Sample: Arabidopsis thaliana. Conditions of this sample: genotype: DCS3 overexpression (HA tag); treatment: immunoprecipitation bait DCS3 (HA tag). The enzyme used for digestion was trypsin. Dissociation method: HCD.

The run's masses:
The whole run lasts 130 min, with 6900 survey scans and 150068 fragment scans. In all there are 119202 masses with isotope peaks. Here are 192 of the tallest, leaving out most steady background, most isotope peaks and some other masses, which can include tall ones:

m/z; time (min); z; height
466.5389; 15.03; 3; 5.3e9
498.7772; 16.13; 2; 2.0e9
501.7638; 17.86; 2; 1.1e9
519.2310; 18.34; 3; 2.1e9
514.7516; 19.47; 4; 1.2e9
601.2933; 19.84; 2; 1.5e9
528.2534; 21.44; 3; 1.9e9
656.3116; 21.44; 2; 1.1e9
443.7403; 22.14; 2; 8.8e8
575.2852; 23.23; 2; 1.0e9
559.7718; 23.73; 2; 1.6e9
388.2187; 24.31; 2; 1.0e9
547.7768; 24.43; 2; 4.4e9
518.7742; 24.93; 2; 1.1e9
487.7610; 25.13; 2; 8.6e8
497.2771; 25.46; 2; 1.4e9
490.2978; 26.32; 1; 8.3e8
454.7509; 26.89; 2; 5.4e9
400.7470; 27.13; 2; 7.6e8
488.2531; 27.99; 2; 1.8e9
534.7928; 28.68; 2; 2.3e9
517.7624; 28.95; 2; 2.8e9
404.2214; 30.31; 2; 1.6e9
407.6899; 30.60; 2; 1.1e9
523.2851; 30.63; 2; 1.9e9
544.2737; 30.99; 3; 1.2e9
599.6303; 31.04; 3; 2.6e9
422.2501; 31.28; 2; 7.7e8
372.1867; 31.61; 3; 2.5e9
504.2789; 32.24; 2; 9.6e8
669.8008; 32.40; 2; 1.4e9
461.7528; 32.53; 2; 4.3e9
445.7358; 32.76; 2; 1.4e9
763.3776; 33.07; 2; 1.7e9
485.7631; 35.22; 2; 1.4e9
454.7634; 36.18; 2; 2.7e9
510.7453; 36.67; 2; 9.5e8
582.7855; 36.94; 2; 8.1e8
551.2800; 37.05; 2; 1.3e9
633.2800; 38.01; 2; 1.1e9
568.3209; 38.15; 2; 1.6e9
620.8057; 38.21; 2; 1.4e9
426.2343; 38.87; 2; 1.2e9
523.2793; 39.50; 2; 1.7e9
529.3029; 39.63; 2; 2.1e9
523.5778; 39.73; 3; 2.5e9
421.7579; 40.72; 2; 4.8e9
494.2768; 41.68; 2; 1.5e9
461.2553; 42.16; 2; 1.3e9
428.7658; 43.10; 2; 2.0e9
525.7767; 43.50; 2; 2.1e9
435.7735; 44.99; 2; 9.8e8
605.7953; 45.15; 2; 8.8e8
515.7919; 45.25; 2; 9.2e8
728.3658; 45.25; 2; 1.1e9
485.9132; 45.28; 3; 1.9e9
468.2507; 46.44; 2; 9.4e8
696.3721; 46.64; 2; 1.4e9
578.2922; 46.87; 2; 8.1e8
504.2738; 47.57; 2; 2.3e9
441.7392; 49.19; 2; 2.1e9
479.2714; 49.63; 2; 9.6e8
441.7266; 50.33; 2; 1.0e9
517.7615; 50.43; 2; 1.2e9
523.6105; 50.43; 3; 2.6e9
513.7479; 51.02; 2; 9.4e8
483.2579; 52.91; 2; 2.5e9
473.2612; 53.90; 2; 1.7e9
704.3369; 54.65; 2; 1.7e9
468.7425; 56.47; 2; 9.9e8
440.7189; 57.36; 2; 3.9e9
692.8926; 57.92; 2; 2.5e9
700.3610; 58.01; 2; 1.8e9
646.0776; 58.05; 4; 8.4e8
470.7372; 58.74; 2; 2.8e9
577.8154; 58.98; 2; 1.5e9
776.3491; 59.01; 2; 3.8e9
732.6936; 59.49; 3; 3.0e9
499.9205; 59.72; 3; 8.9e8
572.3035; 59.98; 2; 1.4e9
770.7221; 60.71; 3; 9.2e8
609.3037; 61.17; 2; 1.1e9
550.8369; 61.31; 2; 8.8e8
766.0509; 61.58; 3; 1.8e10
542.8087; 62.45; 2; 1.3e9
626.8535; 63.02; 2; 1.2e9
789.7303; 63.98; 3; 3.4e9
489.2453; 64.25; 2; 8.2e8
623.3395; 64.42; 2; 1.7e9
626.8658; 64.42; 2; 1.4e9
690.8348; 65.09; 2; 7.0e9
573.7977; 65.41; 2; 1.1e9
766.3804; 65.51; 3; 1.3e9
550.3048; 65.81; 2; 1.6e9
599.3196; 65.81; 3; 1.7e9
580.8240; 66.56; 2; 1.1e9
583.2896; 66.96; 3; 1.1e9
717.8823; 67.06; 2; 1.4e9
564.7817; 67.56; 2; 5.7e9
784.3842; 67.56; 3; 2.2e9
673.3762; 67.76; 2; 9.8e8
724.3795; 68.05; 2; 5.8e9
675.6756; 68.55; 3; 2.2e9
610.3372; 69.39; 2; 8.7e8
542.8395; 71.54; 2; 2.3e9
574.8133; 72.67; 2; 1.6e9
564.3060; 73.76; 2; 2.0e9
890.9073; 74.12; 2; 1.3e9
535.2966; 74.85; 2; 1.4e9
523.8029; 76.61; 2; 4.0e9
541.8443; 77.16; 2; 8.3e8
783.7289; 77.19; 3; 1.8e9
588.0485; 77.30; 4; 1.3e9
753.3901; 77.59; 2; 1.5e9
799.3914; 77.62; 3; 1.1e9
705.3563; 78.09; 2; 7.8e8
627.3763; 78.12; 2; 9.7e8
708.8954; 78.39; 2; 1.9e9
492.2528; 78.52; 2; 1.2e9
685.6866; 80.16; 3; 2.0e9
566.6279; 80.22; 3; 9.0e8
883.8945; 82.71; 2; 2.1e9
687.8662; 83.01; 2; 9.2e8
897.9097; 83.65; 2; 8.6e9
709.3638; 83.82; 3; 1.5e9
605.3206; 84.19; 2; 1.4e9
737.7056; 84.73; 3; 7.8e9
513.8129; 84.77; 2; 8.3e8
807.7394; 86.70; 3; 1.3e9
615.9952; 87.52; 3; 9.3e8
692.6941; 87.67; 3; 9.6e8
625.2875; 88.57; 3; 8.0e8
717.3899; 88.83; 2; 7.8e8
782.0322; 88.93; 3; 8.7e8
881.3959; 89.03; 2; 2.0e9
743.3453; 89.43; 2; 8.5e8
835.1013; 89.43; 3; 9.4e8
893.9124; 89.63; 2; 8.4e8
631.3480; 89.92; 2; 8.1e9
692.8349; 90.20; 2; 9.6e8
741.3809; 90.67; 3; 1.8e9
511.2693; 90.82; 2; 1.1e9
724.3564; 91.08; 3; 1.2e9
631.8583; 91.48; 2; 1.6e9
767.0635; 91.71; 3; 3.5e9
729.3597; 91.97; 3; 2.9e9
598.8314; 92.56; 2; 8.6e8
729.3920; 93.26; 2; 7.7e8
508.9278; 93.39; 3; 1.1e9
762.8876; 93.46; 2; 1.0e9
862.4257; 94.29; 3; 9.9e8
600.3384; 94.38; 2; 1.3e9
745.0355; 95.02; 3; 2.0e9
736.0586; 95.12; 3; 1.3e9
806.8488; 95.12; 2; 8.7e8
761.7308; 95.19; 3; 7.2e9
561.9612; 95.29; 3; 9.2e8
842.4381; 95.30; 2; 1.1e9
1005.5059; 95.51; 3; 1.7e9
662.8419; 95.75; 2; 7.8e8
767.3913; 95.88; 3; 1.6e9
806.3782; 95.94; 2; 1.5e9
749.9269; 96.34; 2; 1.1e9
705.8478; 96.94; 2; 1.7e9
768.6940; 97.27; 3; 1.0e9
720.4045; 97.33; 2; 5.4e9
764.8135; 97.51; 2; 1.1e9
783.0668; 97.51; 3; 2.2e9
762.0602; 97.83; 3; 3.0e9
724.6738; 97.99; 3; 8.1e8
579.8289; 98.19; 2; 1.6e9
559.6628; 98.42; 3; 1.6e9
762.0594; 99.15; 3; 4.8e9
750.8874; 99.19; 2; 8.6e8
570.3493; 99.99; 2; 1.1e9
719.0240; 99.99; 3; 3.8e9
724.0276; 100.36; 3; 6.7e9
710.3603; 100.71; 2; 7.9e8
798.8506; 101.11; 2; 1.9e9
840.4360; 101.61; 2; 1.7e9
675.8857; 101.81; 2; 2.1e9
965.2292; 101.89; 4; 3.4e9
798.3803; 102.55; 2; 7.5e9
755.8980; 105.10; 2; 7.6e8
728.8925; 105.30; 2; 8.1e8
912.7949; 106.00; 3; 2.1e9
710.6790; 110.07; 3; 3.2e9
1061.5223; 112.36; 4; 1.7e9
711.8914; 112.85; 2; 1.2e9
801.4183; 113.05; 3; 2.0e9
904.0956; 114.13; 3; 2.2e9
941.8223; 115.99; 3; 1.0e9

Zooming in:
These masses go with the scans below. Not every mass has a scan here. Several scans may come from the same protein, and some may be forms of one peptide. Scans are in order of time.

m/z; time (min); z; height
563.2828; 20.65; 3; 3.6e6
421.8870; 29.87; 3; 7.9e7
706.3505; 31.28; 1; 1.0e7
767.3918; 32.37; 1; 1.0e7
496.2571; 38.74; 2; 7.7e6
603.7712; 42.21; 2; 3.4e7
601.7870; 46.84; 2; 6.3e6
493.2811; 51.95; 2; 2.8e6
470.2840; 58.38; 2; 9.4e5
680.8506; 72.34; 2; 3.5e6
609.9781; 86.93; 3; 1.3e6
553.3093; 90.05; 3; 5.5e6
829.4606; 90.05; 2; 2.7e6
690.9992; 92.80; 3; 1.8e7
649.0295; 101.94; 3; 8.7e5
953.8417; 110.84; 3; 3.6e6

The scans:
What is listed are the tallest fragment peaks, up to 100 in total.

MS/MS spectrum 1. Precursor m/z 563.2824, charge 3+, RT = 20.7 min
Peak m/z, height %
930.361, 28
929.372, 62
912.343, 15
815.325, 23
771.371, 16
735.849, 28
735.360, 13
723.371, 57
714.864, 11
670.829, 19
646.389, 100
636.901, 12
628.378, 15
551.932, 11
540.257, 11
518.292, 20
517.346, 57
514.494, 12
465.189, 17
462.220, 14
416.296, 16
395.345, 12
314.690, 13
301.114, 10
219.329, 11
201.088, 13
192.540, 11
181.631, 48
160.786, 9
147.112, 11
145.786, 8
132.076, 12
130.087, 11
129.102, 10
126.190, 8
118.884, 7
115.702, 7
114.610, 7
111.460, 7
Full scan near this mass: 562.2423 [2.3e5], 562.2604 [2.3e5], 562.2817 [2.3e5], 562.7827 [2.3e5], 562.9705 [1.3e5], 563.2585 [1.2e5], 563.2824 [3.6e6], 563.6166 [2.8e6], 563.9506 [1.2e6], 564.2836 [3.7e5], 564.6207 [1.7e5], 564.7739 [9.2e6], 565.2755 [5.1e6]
Peptide: NQGREDDNIETIRK
Reliability: 0.99
From: UMP-CMP kinase 3 (UMK3, O04905)
What each peak is:
147.112 → y1 +K
416.296 → y3 +IR
517.346 → y4 +T
646.389 → y5 +E
723.371 → y12++
815.325 → b7
929.372 → b8 +N
465.189 → b8++
771.371 → b13++
129.102 → y1-H2O
130.087 → y1-NH3
628.378 → y5-H2O
314.690 → y5-H2O++
714.864 → y12-NH3++
912.343 → b8-NH3

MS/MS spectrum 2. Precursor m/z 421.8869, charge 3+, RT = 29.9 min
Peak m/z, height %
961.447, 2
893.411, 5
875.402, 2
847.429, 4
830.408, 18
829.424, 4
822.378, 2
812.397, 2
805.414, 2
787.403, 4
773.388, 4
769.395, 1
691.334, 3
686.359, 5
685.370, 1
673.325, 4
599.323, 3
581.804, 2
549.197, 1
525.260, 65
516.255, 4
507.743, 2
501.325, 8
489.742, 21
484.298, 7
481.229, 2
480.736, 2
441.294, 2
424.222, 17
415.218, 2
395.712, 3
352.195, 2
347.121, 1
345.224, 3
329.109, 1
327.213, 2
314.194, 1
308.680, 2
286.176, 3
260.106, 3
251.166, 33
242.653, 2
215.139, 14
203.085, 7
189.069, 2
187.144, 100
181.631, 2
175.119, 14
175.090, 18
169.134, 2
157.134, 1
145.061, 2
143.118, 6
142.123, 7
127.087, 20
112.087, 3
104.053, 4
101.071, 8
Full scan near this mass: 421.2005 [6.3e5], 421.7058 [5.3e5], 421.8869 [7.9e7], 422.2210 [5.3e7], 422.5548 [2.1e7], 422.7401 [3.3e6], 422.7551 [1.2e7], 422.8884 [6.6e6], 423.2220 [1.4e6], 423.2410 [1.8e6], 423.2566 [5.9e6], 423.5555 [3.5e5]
Peptide: unassigned

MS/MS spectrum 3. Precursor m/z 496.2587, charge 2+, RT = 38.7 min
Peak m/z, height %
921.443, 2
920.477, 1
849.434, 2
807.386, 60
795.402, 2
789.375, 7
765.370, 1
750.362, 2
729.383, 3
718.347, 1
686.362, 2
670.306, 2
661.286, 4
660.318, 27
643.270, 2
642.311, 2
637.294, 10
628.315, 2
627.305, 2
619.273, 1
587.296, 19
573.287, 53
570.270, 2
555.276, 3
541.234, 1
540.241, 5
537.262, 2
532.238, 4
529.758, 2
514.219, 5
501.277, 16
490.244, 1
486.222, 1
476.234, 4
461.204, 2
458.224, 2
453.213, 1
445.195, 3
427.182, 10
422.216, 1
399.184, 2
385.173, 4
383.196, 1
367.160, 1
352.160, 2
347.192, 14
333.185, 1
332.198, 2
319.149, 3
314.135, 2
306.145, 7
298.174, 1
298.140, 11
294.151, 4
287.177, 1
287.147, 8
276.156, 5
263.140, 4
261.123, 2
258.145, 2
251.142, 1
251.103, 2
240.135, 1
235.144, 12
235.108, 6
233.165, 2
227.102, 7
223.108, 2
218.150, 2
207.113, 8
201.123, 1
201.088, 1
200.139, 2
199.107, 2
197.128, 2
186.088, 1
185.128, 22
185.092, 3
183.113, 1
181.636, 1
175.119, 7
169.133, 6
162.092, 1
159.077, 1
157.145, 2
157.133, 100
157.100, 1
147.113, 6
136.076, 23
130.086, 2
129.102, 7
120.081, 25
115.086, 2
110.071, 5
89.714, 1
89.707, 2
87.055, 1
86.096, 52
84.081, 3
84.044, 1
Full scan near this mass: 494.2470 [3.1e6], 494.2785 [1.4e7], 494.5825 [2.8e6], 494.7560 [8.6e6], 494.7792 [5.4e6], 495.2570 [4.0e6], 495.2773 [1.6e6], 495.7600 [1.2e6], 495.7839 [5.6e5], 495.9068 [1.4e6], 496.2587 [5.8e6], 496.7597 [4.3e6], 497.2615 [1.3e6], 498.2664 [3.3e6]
Peptide: AIFSPEAEK
Reliability: 0.99
From: UMP-CMP kinase 3 (UMK3, O04905)
What each peak is:
147.113 → y1 +K
276.156 → y2 +E
347.192 → y3 +A
476.234 → y4 +E
573.287 → y5 +P
287.147 → y5++
660.318 → y6 +S
807.386 → y7 +F
920.477 → y8 +I
185.128 → b2 +AI
332.198 → b3 +F
129.102 → y1-H2O
130.086 → y1-NH3
258.145 → y2-H2O
458.224 → y4-H2O
555.276 → y5-H2O
642.311 → y6-H2O
789.375 → y7-H2O
157.133 → a2
185.092 → internal-SP
199.107 → internal-PE-CO
201.088 → internal-EA
207.113 → internal-FS-CO
227.102 → internal-PE
235.108 → internal-FS
298.140 → internal-PEA
314.135 → internal-SPE
385.173 → internal-SPEA
427.182 → internal-PEAE
461.204 → internal-FSPE
84.044 → E-H2O immonium
84.081 → K-NH3 immonium
86.096 → L/I immonium
120.081 → F immonium

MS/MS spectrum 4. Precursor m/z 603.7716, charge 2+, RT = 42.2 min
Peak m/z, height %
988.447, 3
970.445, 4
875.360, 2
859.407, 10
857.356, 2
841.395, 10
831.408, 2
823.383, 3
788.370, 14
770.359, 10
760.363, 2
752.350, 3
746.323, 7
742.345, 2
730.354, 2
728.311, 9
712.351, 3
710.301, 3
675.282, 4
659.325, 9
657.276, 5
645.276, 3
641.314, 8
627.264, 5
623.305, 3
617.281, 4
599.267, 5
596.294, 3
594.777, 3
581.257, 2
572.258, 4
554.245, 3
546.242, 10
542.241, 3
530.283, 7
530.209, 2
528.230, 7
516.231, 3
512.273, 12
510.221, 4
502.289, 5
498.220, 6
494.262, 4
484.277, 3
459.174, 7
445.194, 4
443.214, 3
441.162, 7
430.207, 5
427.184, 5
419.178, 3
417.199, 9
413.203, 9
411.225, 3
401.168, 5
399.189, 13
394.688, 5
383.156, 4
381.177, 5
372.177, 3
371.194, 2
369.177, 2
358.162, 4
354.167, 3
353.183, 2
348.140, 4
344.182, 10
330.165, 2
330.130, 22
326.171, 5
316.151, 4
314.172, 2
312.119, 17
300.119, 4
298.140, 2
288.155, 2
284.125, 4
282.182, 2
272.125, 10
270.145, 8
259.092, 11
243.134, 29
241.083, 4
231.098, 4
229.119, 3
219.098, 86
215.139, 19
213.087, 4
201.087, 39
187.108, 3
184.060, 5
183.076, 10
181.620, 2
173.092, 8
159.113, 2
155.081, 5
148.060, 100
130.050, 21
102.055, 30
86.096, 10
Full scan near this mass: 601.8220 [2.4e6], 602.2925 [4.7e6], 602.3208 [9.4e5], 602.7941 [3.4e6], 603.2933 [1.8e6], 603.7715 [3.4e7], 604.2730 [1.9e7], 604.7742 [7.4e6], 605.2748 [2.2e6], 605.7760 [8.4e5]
Peptide: IETSVEEAEAE
Reliability: 0.99
From: At2g26500 (At2g26500, O48717)
What each peak is:
148.060 → y1 +E
219.098 → y2 +A
348.140 → y3 +E
419.178 → y4 +A
243.134 → b2 +IE
344.182 → b3 +T
530.283 → b5 +SV
659.325 → b6 +E
788.370 → b7 +E
859.407 → b8 +A
988.447 → b9 +E
130.050 → y1-H2O
201.087 → y2-H2O
330.130 → y3-H2O
401.168 → y4-H2O
530.209 → y5-H2O
326.171 → b3-H2O
413.203 → b4-H2O
512.273 → b5-H2O
641.314 → b6-H2O
770.359 → b7-H2O
841.395 → b8-H2O
970.445 → b9-H2O
215.139 → a2
502.289 → a5
831.408 → a8
159.113 → internal-SV-CO
187.108 → internal-SV
213.087 → internal-ET-H2O
229.119 → internal-VE
231.098 → internal-ET
241.083 → internal-EE-H2O
259.092 → internal-EE
270.145 → internal-TSV-H2O
272.125 → internal-AEA
288.155 → internal-TSV
298.140 → internal-SVE-H2O
316.151 → internal-SVE
358.162 → internal-VEE
417.199 → internal-ETSV
445.194 → internal-SVEE
459.174 → internal-EEAE
86.096 → L/I immonium
102.055 → E immonium

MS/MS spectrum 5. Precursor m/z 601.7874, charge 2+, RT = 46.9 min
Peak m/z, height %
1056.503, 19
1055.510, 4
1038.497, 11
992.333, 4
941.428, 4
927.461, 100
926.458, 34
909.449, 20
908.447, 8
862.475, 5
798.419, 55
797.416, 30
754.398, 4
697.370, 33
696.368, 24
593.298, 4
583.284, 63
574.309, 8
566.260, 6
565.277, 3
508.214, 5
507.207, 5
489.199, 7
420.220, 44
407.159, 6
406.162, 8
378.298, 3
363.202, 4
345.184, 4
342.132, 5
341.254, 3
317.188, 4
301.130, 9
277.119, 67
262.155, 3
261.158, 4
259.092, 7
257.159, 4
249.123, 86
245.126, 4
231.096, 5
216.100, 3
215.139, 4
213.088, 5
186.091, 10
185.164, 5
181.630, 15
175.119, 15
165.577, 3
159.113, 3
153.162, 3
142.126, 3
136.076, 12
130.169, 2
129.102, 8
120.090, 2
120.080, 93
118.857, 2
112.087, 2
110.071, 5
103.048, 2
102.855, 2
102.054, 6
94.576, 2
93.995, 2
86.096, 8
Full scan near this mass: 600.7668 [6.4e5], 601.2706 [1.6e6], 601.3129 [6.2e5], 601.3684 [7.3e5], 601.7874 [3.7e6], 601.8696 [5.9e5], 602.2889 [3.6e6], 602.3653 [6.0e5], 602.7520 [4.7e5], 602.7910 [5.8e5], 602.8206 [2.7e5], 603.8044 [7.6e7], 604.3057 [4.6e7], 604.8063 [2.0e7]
Peptide: FEETLYGTSR
Reliability: 0.99
From: Sedoheptulose-1,7-bisphosphatase, chloroplastic (At3g55800, P46283)
What each peak is:
175.119 → y1 +R
363.202 → y3 +TS
420.220 → y4 +G
583.284 → y5 +Y
696.368 → y6 +L
797.416 → y7 +T
926.458 → y8 +E
1055.510 → y9 +E
277.119 → b2 +FE
406.162 → b3 +E
507.207 → b4 +T
941.428 → b8
245.126 → y2-NH3
565.277 → y5-H2O
566.260 → y5-NH3
908.447 → y8-H2O
489.199 → b4-H2O
249.123 → a2
213.088 → internal-ET-H2O
215.139 → internal-TL
231.096 → internal-ET
259.092 → internal-EE
86.096 → L/I immonium
102.054 → E immonium
112.087 → R-NH3 immonium
120.080 → F immonium
136.076 → Y immonium

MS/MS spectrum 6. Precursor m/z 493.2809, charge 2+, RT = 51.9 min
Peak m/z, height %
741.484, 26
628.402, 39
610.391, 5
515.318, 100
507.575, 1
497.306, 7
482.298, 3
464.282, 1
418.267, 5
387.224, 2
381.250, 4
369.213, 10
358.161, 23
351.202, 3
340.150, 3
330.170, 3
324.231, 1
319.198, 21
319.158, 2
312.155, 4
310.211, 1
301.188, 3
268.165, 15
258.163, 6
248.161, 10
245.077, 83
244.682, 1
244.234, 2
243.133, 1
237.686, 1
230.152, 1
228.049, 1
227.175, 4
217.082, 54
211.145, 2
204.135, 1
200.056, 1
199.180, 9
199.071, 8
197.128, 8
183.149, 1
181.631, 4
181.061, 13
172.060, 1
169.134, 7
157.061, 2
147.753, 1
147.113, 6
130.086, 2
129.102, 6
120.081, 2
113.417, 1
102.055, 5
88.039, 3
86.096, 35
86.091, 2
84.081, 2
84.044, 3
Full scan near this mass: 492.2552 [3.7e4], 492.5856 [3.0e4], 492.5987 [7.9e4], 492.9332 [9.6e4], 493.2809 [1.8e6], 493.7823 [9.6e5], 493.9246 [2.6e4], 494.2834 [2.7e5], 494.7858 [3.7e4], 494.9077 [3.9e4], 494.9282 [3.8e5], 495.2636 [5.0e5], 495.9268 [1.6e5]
Peptide: DEIIPVATK
Reliability: 0.99
From: 3-ketoacyl-CoA thiolase 5, peroxisomal (KAT5, Q570C8)
What each peak is:
147.113 → y1 +K
248.161 → y2 +T
319.198 → y3 +A
418.267 → y4 +V
515.318 → y5 +P
258.163 → y5++
628.402 → y6 +I
741.484 → y7 +I
245.077 → b2 +DE
358.161 → b3 +I
129.102 → y1-H2O
130.086 → y1-NH3
230.152 → y2-H2O
301.188 → y3-H2O
497.306 → y5-H2O
610.391 → y6-H2O
340.150 → b3-H2O
88.039 → a1
217.082 → a2
330.170 → a3
169.134 → internal-PV-CO
183.149 → internal-IP-CO
197.128 → internal-PV
199.180 → internal-II-CO
211.145 → internal-IP
227.175 → internal-II
243.133 → internal-EI
268.165 → internal-PVA
310.211 → internal-IPV
369.213 → internal-PVAT
381.250 → internal-IPVA
84.044 → E-H2O immonium
84.081 → K-NH3 immonium
86.096 → L/I immonium
102.055 → E immonium

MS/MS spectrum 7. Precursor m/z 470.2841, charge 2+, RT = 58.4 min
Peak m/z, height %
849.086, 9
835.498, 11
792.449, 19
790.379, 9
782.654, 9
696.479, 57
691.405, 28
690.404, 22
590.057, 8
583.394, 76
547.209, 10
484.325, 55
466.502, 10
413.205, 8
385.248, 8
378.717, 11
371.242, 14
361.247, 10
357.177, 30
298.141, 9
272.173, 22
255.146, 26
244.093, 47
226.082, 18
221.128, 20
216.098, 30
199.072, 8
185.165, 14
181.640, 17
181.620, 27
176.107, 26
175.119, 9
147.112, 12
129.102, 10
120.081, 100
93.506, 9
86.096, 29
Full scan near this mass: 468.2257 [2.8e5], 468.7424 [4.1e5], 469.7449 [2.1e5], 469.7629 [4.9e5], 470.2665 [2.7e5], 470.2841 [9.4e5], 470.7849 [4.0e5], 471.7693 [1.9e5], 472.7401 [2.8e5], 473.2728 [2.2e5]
Peptide: NELVLVPR
Reliability: 0.99
From: Cytochrome P450 71B37 (CYP71B37, Q9LIP3)
What each peak is:
175.119 → y1 +R
272.173 → y2 +P
371.242 → y3 +V
484.325 → y4 +L
583.394 → y5 +V
696.479 → y6 +L
244.093 → b2 +NE
357.177 → b3 +L
255.146 → y2-NH3
226.082 → b2-H2O
216.098 → a2
86.096 → L/I immonium

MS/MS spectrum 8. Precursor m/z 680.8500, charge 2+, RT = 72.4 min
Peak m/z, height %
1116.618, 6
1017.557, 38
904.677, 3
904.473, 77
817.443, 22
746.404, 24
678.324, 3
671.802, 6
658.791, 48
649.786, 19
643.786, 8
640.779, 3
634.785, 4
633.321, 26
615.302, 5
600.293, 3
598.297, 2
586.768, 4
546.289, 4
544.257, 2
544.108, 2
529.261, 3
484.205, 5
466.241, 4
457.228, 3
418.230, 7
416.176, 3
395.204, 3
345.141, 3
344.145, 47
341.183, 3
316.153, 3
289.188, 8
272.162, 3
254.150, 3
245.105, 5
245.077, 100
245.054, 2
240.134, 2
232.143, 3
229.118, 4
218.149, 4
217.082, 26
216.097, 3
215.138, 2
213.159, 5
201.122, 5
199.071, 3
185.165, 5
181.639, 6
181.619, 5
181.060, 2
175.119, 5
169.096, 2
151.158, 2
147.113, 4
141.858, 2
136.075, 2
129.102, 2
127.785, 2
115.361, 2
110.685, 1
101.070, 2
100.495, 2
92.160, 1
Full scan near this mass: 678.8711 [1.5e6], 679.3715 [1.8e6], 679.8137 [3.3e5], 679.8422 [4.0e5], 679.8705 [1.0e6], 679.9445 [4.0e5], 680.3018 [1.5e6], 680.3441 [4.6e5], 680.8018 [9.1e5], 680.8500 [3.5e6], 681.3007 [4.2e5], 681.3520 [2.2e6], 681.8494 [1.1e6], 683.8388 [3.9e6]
Peptide: DEVLSALSQEAAK
Reliability: 0.99
From: Glucose-6-phosphate 1-dehydrogenase 2, chloroplastic (G6PD2, Q9FY99)
What each peak is:
147.113 → y1 +K
218.149 → y2 +A
289.188 → y3 +A
418.230 → y4 +E
546.289 → y5 +Q
633.321 → y6 +S
746.404 → y7 +L
817.443 → y8 +A
904.473 → y9 +S
1017.557 → y10 +L
1116.618 → y11 +V
245.077 → b2 +DE
344.145 → b3 +V
457.228 → b4 +L
544.257 → b5 +S
615.302 → b6 +A
129.102 → y1-H2O
201.122 → y2-NH3
272.162 → y3-NH3
529.261 → y5-NH3
217.082 → a2
316.153 → a3
185.165 → internal-VL-CO
213.159 → internal-VL
216.097 → internal-SQ
229.118 → internal-EV
345.141 → internal-SQE
416.176 → internal-SQEA
101.070 → Q immonium

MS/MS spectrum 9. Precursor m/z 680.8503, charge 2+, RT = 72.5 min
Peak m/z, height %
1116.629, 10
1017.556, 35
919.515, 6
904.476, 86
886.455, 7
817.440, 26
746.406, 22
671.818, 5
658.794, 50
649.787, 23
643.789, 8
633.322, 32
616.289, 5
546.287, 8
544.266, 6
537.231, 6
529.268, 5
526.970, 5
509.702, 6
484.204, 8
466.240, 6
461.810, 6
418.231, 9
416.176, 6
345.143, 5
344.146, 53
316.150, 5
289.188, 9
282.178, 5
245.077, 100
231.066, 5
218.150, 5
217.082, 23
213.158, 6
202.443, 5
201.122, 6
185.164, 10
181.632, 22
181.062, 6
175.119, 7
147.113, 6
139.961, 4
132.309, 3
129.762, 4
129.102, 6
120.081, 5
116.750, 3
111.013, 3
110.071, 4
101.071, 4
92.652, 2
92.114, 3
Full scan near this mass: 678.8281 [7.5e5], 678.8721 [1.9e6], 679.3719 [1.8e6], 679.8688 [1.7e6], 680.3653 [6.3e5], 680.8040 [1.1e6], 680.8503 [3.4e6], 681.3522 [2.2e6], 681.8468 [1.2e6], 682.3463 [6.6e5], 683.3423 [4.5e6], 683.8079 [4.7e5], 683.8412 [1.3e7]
The same precursor as scan 8 and at about the same time. Recurring here: that scan's y4, y5, y6, y7, y8, y9, y10 and y11.
Peptide: DEVLSALSQEAAK
Reliability: 0.99
From: Glucose-6-phosphate 1-dehydrogenase 2, chloroplastic (G6PD2, Q9FY99)
What each peak is:
147.113 → y1 +K
218.150 → y2 +A
289.188 → y3 +A
418.231 → y4 +E
546.287 → y5 +Q
633.322 → y6 +S
746.406 → y7 +L
817.440 → y8 +A
904.476 → y9 +S
1017.556 → y10 +L
1116.629 → y11 +V
245.077 → b2 +DE
344.146 → b3 +V
544.266 → b5 +LS
129.102 → y1-H2O
201.122 → y2-NH3
529.268 → y5-NH3
616.289 → y6-NH3
217.082 → a2
316.150 → a3
185.164 → internal-VL-CO
213.158 → internal-VL
345.143 → internal-SQE
416.176 → internal-SQEA
101.071 → Q immonium

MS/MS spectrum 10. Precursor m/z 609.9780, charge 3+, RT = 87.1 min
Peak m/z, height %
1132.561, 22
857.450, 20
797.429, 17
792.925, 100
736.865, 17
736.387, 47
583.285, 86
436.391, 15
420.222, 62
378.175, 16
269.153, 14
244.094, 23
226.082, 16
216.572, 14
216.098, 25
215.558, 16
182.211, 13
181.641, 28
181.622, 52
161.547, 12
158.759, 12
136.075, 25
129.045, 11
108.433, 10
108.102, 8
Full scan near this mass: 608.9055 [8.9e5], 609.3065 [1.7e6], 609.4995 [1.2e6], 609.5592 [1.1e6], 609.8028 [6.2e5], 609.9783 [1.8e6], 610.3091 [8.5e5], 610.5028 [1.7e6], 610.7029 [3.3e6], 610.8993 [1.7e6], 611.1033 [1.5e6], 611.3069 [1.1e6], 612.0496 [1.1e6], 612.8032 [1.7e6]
Relative to scan 5, the neutral mass is about 625.35 Da heavier. Shared peaks include that scan's y4, y5 and y7. Shifted by that mass: that scan's b4 to 1132.561 (b9 here).
Peptide: NEIIRFEETLYGTSR
Reliability: 0.99
From: Sedoheptulose-1,7-bisphosphatase, chloroplastic (At3g55800, P46283)
What each peak is:
420.222 → y4
583.285 → y5 +Y
797.429 → y7 +TL
736.387 → y12++
792.925 → y13++ +I
857.450 → y14++ +E
244.094 → b2 +NE
1132.561 → b9
226.082 → b2-H2O
216.098 → a2
136.075 → Y immonium

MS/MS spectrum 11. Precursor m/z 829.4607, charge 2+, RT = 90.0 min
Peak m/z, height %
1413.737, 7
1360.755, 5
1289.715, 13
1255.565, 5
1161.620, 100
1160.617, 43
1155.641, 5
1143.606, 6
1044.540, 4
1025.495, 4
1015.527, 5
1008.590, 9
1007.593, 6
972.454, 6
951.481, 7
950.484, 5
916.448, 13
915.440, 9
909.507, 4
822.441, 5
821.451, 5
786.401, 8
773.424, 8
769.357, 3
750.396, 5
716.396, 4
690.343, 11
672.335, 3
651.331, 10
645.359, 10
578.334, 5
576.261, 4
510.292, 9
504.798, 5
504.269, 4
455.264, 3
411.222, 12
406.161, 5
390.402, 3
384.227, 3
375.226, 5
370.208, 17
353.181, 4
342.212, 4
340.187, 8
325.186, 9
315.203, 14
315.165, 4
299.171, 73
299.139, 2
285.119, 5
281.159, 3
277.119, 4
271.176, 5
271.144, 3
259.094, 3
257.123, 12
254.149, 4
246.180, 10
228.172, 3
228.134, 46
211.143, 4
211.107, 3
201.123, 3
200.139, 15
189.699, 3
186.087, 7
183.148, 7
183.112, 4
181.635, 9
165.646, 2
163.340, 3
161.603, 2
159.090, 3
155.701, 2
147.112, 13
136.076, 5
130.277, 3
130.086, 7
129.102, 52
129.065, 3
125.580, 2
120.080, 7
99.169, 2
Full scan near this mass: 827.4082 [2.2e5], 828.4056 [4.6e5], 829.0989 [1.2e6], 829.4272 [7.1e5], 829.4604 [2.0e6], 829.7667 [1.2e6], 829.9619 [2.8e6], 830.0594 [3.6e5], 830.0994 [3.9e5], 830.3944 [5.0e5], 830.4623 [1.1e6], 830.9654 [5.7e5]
Peptide: INAAKPIEAVFEEVK
Reliability: 0.99
From: UMP-CMP kinase 3 (UMK3, O04905)
What each peak is:
147.112 → y1 +K
246.180 → y2 +V
375.226 → y3 +E
504.269 → y4 +E
651.331 → y5 +F
750.396 → y6 +V
821.451 → y7 +A
411.222 → y7++
950.484 → y8 +E
1160.617 → y10 +PI
228.134 → b2 +IN
299.171 → b3 +A
370.208 → b4 +A
1007.593 → b10
129.102 → y1-H2O
130.086 → y1-NH3
228.172 → y2-H2O
1143.606 → y10-NH3
1413.737 → y13-NH3
211.107 → b2-NH3
281.159 → b3-H2O
353.181 → b4-NH3
578.334 → b6-NH3
200.139 → a2
271.176 → a3
342.212 → a4
183.148 → internal-PI-CO
186.087 → internal-NA
211.143 → internal-PI
257.123 → internal-NAA
259.094 → internal-EE
277.119 → internal-FE
340.187 → internal-PIE
406.161 → internal-FEE
510.292 → internal-PIEAV
120.080 → F immonium

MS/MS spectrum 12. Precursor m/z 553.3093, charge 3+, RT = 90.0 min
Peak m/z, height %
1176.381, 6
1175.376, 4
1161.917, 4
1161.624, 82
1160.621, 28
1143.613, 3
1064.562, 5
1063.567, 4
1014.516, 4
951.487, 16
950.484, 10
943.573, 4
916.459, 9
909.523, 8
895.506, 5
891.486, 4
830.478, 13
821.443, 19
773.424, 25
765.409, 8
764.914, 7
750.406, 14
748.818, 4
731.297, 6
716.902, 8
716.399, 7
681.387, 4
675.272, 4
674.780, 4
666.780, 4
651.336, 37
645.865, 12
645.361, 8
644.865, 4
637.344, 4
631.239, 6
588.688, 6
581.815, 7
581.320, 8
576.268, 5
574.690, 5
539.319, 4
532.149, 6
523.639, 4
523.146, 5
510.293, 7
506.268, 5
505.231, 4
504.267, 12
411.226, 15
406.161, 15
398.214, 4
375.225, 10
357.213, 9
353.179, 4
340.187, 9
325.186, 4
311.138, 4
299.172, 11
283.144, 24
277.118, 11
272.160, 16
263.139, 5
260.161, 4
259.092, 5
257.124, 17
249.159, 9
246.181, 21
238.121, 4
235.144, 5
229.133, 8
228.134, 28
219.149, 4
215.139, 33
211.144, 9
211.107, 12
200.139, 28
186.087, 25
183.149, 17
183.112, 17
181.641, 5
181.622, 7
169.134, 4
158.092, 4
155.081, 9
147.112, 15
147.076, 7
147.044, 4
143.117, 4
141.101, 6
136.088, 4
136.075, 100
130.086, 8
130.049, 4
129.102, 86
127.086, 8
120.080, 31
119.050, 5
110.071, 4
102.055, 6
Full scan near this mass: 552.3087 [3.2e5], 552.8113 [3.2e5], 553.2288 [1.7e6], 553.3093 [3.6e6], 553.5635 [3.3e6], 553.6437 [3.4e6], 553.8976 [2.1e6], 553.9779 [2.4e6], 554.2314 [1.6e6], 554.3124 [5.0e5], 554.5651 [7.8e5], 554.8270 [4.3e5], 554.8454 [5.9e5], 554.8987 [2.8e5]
Same neutral mass as scan 11, in a different charge state and at about the same time. Recurring here: that scan's y3, y4, y5, y6, y7, y7++, y8 and y10.
Peptide: INAAKPIEAVFEEVK
Reliability: 0.99
From: UMP-CMP kinase 3 (UMK3, O04905)
What each peak is:
147.112 → y1 +K
246.181 → y2 +V
375.225 → y3 +E
504.267 → y4 +E
651.336 → y5 +F
750.406 → y6 +V
821.443 → y7 +A
411.226 → y7++
950.484 → y8 +E
1063.567 → y9 +I
1160.621 → y10 +P
644.865 → y11++ +K
228.134 → b2 +IN
299.172 → b3 +A
129.102 → y1-H2O
130.086 → y1-NH3
357.213 → y3-H2O
211.107 → b2-NH3
353.179 → b4-NH3
891.486 → b9-NH3
200.139 → a2
257.124 → internal-NAA
340.187 → internal-PIE
406.161 → internal-FEE
505.231 → internal-VFEE
510.293 → internal-PIEAV
102.055 → E immonium
120.080 → F immonium
1064.562 → y9 isotope

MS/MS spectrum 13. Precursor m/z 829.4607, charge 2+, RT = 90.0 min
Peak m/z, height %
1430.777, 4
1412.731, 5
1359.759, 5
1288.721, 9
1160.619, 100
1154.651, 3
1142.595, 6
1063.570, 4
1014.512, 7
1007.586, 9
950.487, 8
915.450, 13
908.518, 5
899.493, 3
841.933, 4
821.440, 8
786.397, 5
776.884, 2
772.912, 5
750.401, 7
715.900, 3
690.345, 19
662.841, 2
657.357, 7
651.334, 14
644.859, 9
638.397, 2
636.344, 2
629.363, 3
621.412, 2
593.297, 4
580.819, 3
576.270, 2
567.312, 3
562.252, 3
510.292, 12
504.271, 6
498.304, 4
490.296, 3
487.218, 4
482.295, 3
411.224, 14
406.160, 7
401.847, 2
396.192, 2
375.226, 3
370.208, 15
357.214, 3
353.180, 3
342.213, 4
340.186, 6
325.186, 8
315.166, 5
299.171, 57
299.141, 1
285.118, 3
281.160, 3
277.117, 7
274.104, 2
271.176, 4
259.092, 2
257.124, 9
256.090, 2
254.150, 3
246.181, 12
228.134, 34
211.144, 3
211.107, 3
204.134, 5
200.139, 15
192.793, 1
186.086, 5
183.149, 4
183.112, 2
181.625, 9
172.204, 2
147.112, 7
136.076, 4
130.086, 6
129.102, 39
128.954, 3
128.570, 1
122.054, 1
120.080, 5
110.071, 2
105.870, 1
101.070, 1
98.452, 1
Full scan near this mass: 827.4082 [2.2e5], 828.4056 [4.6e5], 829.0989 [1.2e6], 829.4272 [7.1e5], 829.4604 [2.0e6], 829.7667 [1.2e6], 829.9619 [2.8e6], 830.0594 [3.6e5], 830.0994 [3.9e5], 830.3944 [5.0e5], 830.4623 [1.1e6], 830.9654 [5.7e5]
The same precursor as scan 11 and at about the same time. Recurring here: that scan's y3, y4, y5, y6, y7, y7++, y8 and y10.
Peptide: INAAKPIEAVFEEVK
Reliability: 0.99
From: UMP-CMP kinase 3 (UMK3, O04905)
What each peak is:
147.112 → y1 +K
246.181 → y2 +V
375.226 → y3 +E
504.271 → y4 +E
651.334 → y5 +F
750.401 → y6 +V
821.440 → y7 +A
411.224 → y7++
950.487 → y8 +E
1063.570 → y9 +I
1160.619 → y10 +P
580.819 → y10++
1288.721 → y11 +K
644.859 → y11++
1359.759 → y12 +A
1430.777 → y13 +A
715.900 → y13++
772.912 → y14++ +N
228.134 → b2 +IN
299.171 → b3 +A
370.208 → b4 +A
498.304 → b5 +K
908.518 → b9
1007.586 → b10 +V
1154.651 → b11 +F
1412.731 → b13 +EE
129.102 → y1-H2O
130.086 → y1-NH3
357.214 → y3-H2O
1142.595 → y10-H2O
636.344 → y11-NH3++
211.107 → b2-NH3
281.160 → b3-H2O
353.180 → b4-NH3
200.139 → a2
271.176 → a3
342.213 → a4
183.149 → internal-PI-CO
186.086 → internal-NA
211.144 → internal-PI
257.124 → internal-NAA
259.092 → internal-EE
277.117 → internal-FE
340.186 → internal-PIE
406.160 → internal-FEE
510.292 → internal-PIEAV
657.357 → internal-PIEAVF
120.080 → F immonium

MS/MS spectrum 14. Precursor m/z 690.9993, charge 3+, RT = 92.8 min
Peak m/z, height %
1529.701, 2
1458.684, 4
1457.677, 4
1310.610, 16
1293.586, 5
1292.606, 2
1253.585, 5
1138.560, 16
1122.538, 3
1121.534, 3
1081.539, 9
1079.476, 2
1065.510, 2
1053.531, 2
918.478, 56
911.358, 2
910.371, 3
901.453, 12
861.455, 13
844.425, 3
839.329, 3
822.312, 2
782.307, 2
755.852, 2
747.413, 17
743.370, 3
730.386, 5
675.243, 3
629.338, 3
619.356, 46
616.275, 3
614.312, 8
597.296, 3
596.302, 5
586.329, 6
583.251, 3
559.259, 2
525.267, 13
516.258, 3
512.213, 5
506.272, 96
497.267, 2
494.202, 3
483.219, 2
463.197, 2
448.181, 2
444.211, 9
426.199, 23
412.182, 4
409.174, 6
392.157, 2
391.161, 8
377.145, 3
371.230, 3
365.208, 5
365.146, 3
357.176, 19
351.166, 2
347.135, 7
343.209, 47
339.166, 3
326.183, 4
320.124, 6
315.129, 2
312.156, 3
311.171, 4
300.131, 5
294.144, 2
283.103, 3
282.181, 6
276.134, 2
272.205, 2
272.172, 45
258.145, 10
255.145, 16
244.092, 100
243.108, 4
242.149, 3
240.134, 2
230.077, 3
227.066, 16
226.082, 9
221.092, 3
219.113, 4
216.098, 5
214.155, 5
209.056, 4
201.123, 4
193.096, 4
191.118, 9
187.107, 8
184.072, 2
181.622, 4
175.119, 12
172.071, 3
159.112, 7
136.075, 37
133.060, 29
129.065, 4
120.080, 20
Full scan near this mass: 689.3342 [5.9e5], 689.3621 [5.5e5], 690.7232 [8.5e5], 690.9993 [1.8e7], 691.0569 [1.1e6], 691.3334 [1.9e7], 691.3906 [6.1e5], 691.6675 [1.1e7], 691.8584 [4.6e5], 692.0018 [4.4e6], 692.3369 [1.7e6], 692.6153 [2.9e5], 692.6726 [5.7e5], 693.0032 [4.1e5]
Peptide: DQISVAFGDGYGNQIYAPR
Reliability: 0.99
From: Embryo-specific protein ATS3B (ATS3B, Q6NPM5)
What each peak is:
175.119 → y1 +R
272.172 → y2 +P
343.209 → y3 +A
506.272 → y4 +Y
619.356 → y5 +I
747.413 → y6 +Q
861.455 → y7 +N
918.478 → y8 +G
1081.539 → y9 +Y
1138.560 → y10 +G
1253.585 → y11 +D
1310.610 → y12 +G
1457.677 → y13 +F
244.092 → b2 +DQ
357.176 → b3 +I
444.211 → b4 +S
614.312 → b6 +VA
255.145 → y2-NH3
326.183 → y3-NH3
730.386 → y6-NH3
844.425 → y7-NH3
901.453 → y8-NH3
1121.534 → y10-NH3
1292.606 → y12-H2O
1293.586 → y12-NH3
755.852 → y14-H2O++
226.082 → b2-H2O
227.066 → b2-NH3
339.166 → b3-H2O
426.199 → b4-H2O
525.267 → b5-H2O
596.302 → b6-H2O
743.370 → b7-H2O
216.098 → a2
159.112 → internal-SV-CO
172.071 → internal-GN
187.107 → internal-SV
191.118 → internal-AF-CO
193.096 → internal-GY-CO
201.123 → internal-IS
214.155 → internal-QI-CO
219.113 → internal-AF
221.092 → internal-GY
230.077 → internal-GDG
240.134 → internal-SVA-H2O
242.149 → internal-QI
243.108 → internal-NQ
258.145 → internal-SVA
276.134 → internal-AFG
300.131 → internal-GNQ
320.124 → internal-FGD
371.230 → internal-ISVA
377.145 → internal-FGDG
391.161 → internal-AFGD
392.157 → internal-GYGN
120.080 → F immonium
136.075 → Y immonium
1122.538 → y10-NH3 isotope
1458.684 → y13 isotope

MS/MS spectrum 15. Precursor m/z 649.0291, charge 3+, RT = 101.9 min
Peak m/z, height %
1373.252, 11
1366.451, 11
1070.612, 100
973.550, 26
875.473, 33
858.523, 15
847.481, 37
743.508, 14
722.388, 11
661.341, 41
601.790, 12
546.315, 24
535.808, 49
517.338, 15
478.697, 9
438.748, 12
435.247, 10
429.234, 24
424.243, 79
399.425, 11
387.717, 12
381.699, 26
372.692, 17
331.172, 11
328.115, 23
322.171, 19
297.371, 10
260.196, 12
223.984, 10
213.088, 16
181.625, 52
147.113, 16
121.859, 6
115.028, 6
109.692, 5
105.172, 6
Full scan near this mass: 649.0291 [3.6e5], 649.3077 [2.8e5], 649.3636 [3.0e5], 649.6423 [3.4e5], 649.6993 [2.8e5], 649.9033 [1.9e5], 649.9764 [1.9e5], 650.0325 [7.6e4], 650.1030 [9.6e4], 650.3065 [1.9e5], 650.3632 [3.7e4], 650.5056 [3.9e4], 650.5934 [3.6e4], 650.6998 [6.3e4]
Peptide: RGGFKDTLPDDLLASVLK
Reliability: 0.99
From: 3-ketoacyl-CoA thiolase 5, peroxisomal (KAT5, Q570C8)
What each peak is:
147.113 → y1 +K
260.196 → y2 +L
517.338 → y5 +ASV
743.508 → y7 +LL
858.523 → y8 +D
973.550 → y9 +D
1070.612 → y10 +P
535.808 → y10++
546.315 → b5
661.341 → b6 +D
331.172 → b6++
381.699 → b7++ +T
875.473 → b8 +L
601.790 → b11++ +PDD
322.171 → b6-H2O++
372.692 → b7-H2O++
429.234 → b8-H2O++
847.481 → a8
213.088 → internal-PD
328.115 → internal-PDD

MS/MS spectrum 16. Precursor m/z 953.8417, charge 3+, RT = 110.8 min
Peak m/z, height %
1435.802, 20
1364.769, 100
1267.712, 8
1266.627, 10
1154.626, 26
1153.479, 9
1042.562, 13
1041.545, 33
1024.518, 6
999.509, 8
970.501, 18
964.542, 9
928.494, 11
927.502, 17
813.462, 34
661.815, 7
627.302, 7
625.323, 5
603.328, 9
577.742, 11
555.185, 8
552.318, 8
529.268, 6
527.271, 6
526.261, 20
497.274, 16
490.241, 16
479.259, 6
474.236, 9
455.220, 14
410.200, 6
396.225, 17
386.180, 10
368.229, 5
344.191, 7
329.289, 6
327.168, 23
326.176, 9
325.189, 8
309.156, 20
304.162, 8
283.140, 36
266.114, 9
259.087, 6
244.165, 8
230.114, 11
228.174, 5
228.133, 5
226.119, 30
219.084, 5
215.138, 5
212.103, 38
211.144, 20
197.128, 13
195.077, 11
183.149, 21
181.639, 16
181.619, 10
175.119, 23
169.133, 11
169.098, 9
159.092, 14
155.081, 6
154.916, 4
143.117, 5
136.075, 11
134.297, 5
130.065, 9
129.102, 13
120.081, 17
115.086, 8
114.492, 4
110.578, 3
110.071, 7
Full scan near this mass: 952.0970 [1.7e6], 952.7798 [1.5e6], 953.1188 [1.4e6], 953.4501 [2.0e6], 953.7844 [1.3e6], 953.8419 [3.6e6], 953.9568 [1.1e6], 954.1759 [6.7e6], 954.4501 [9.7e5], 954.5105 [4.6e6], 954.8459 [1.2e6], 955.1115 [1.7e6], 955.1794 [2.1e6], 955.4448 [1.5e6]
Peptide: NPAITPQTFPQTQAPIINNPLLWER
Reliability: 0.99
From: Similarity to transcription regulator (Q9FK48)
What each peak is:
175.119 → y1 +R
304.162 → y2 +E
490.241 → y3 +W
603.328 → y4 +L
813.462 → y6 +PL
927.502 → y7 +N
1041.545 → y8 +N
1154.626 → y9 +I
1267.712 → y10 +I
1364.769 → y11 +P
1435.802 → y12 +A
212.103 → b2 +NP
283.140 → b3 +A
396.225 → b4 +I
497.274 → b5 +T
970.501 → b9
1024.518 → y8-NH3
195.077 → b2-NH3
266.114 → b3-NH3
479.259 → b5-H2O
368.229 → a4
169.098 → internal-PA
183.149 → internal-PI-CO
197.128 → internal-IT-H2O
211.144 → internal-PI
215.138 → internal-IT
226.119 → internal-PQ
228.133 → internal-IN
230.114 → internal-QT
309.156 → internal-TPQ-H2O
325.189 → internal-NPL
327.168 → internal-TPQ
474.236 → internal-PQTF
526.261 → internal-PQTQA
552.318 → internal-PIINN
120.081 → F immonium
159.092 → W immonium

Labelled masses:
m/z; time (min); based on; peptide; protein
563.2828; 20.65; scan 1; NQGREDDNIETIRK; UMK3
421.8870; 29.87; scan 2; not assigned; -
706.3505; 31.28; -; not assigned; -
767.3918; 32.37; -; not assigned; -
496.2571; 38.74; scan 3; AIFSPEAEK; UMK3
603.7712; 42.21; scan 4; IETSVEEAEAE; At2g26500 (O48717)
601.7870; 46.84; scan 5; FEETLYGTSR; At3g55800
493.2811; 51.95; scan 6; DEIIPVATK; KAT5
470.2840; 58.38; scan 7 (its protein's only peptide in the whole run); NELVLVPR; CYP71B37 (rests on one peptide)
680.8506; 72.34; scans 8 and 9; DEVLSALSQEAAK; G6PD2
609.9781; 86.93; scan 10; NEIIRFEETLYGTSR; At3g55800
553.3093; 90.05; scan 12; INAAKPIEAVFEEVK; UMK3
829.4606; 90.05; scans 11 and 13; INAAKPIEAVFEEVK; UMK3
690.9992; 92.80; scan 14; DQISVAFGDGYGNQIYAPR; ATS3B
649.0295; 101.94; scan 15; RGGFKDTLPDDLLASVLK; KAT5
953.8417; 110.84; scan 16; NPAITPQTFPQTQAPIINNPLLWER; Similarity to transcription regulator (Q9FK48)

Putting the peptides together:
- Scans 1, 3, 11, 12 and 13: 3 peptides of UMP-CMP kinase 3 (UMK3, O04905). These scans cover residues 138-151 and 176-199 of its 202 residues.
- Scans 5 and 10: 2 peptides of Sedoheptulose-1,7-bisphosphatase, chloroplastic (At3g55800, P46283). These scans cover residues 369-383 of its 393 residues.
- Scans 6 and 15: 2 peptides of 3-ketoacyl-CoA thiolase 5, peroxisomal (KAT5, Q570C8). These scans cover residues 66-83 and 237-245 of its 457 residues.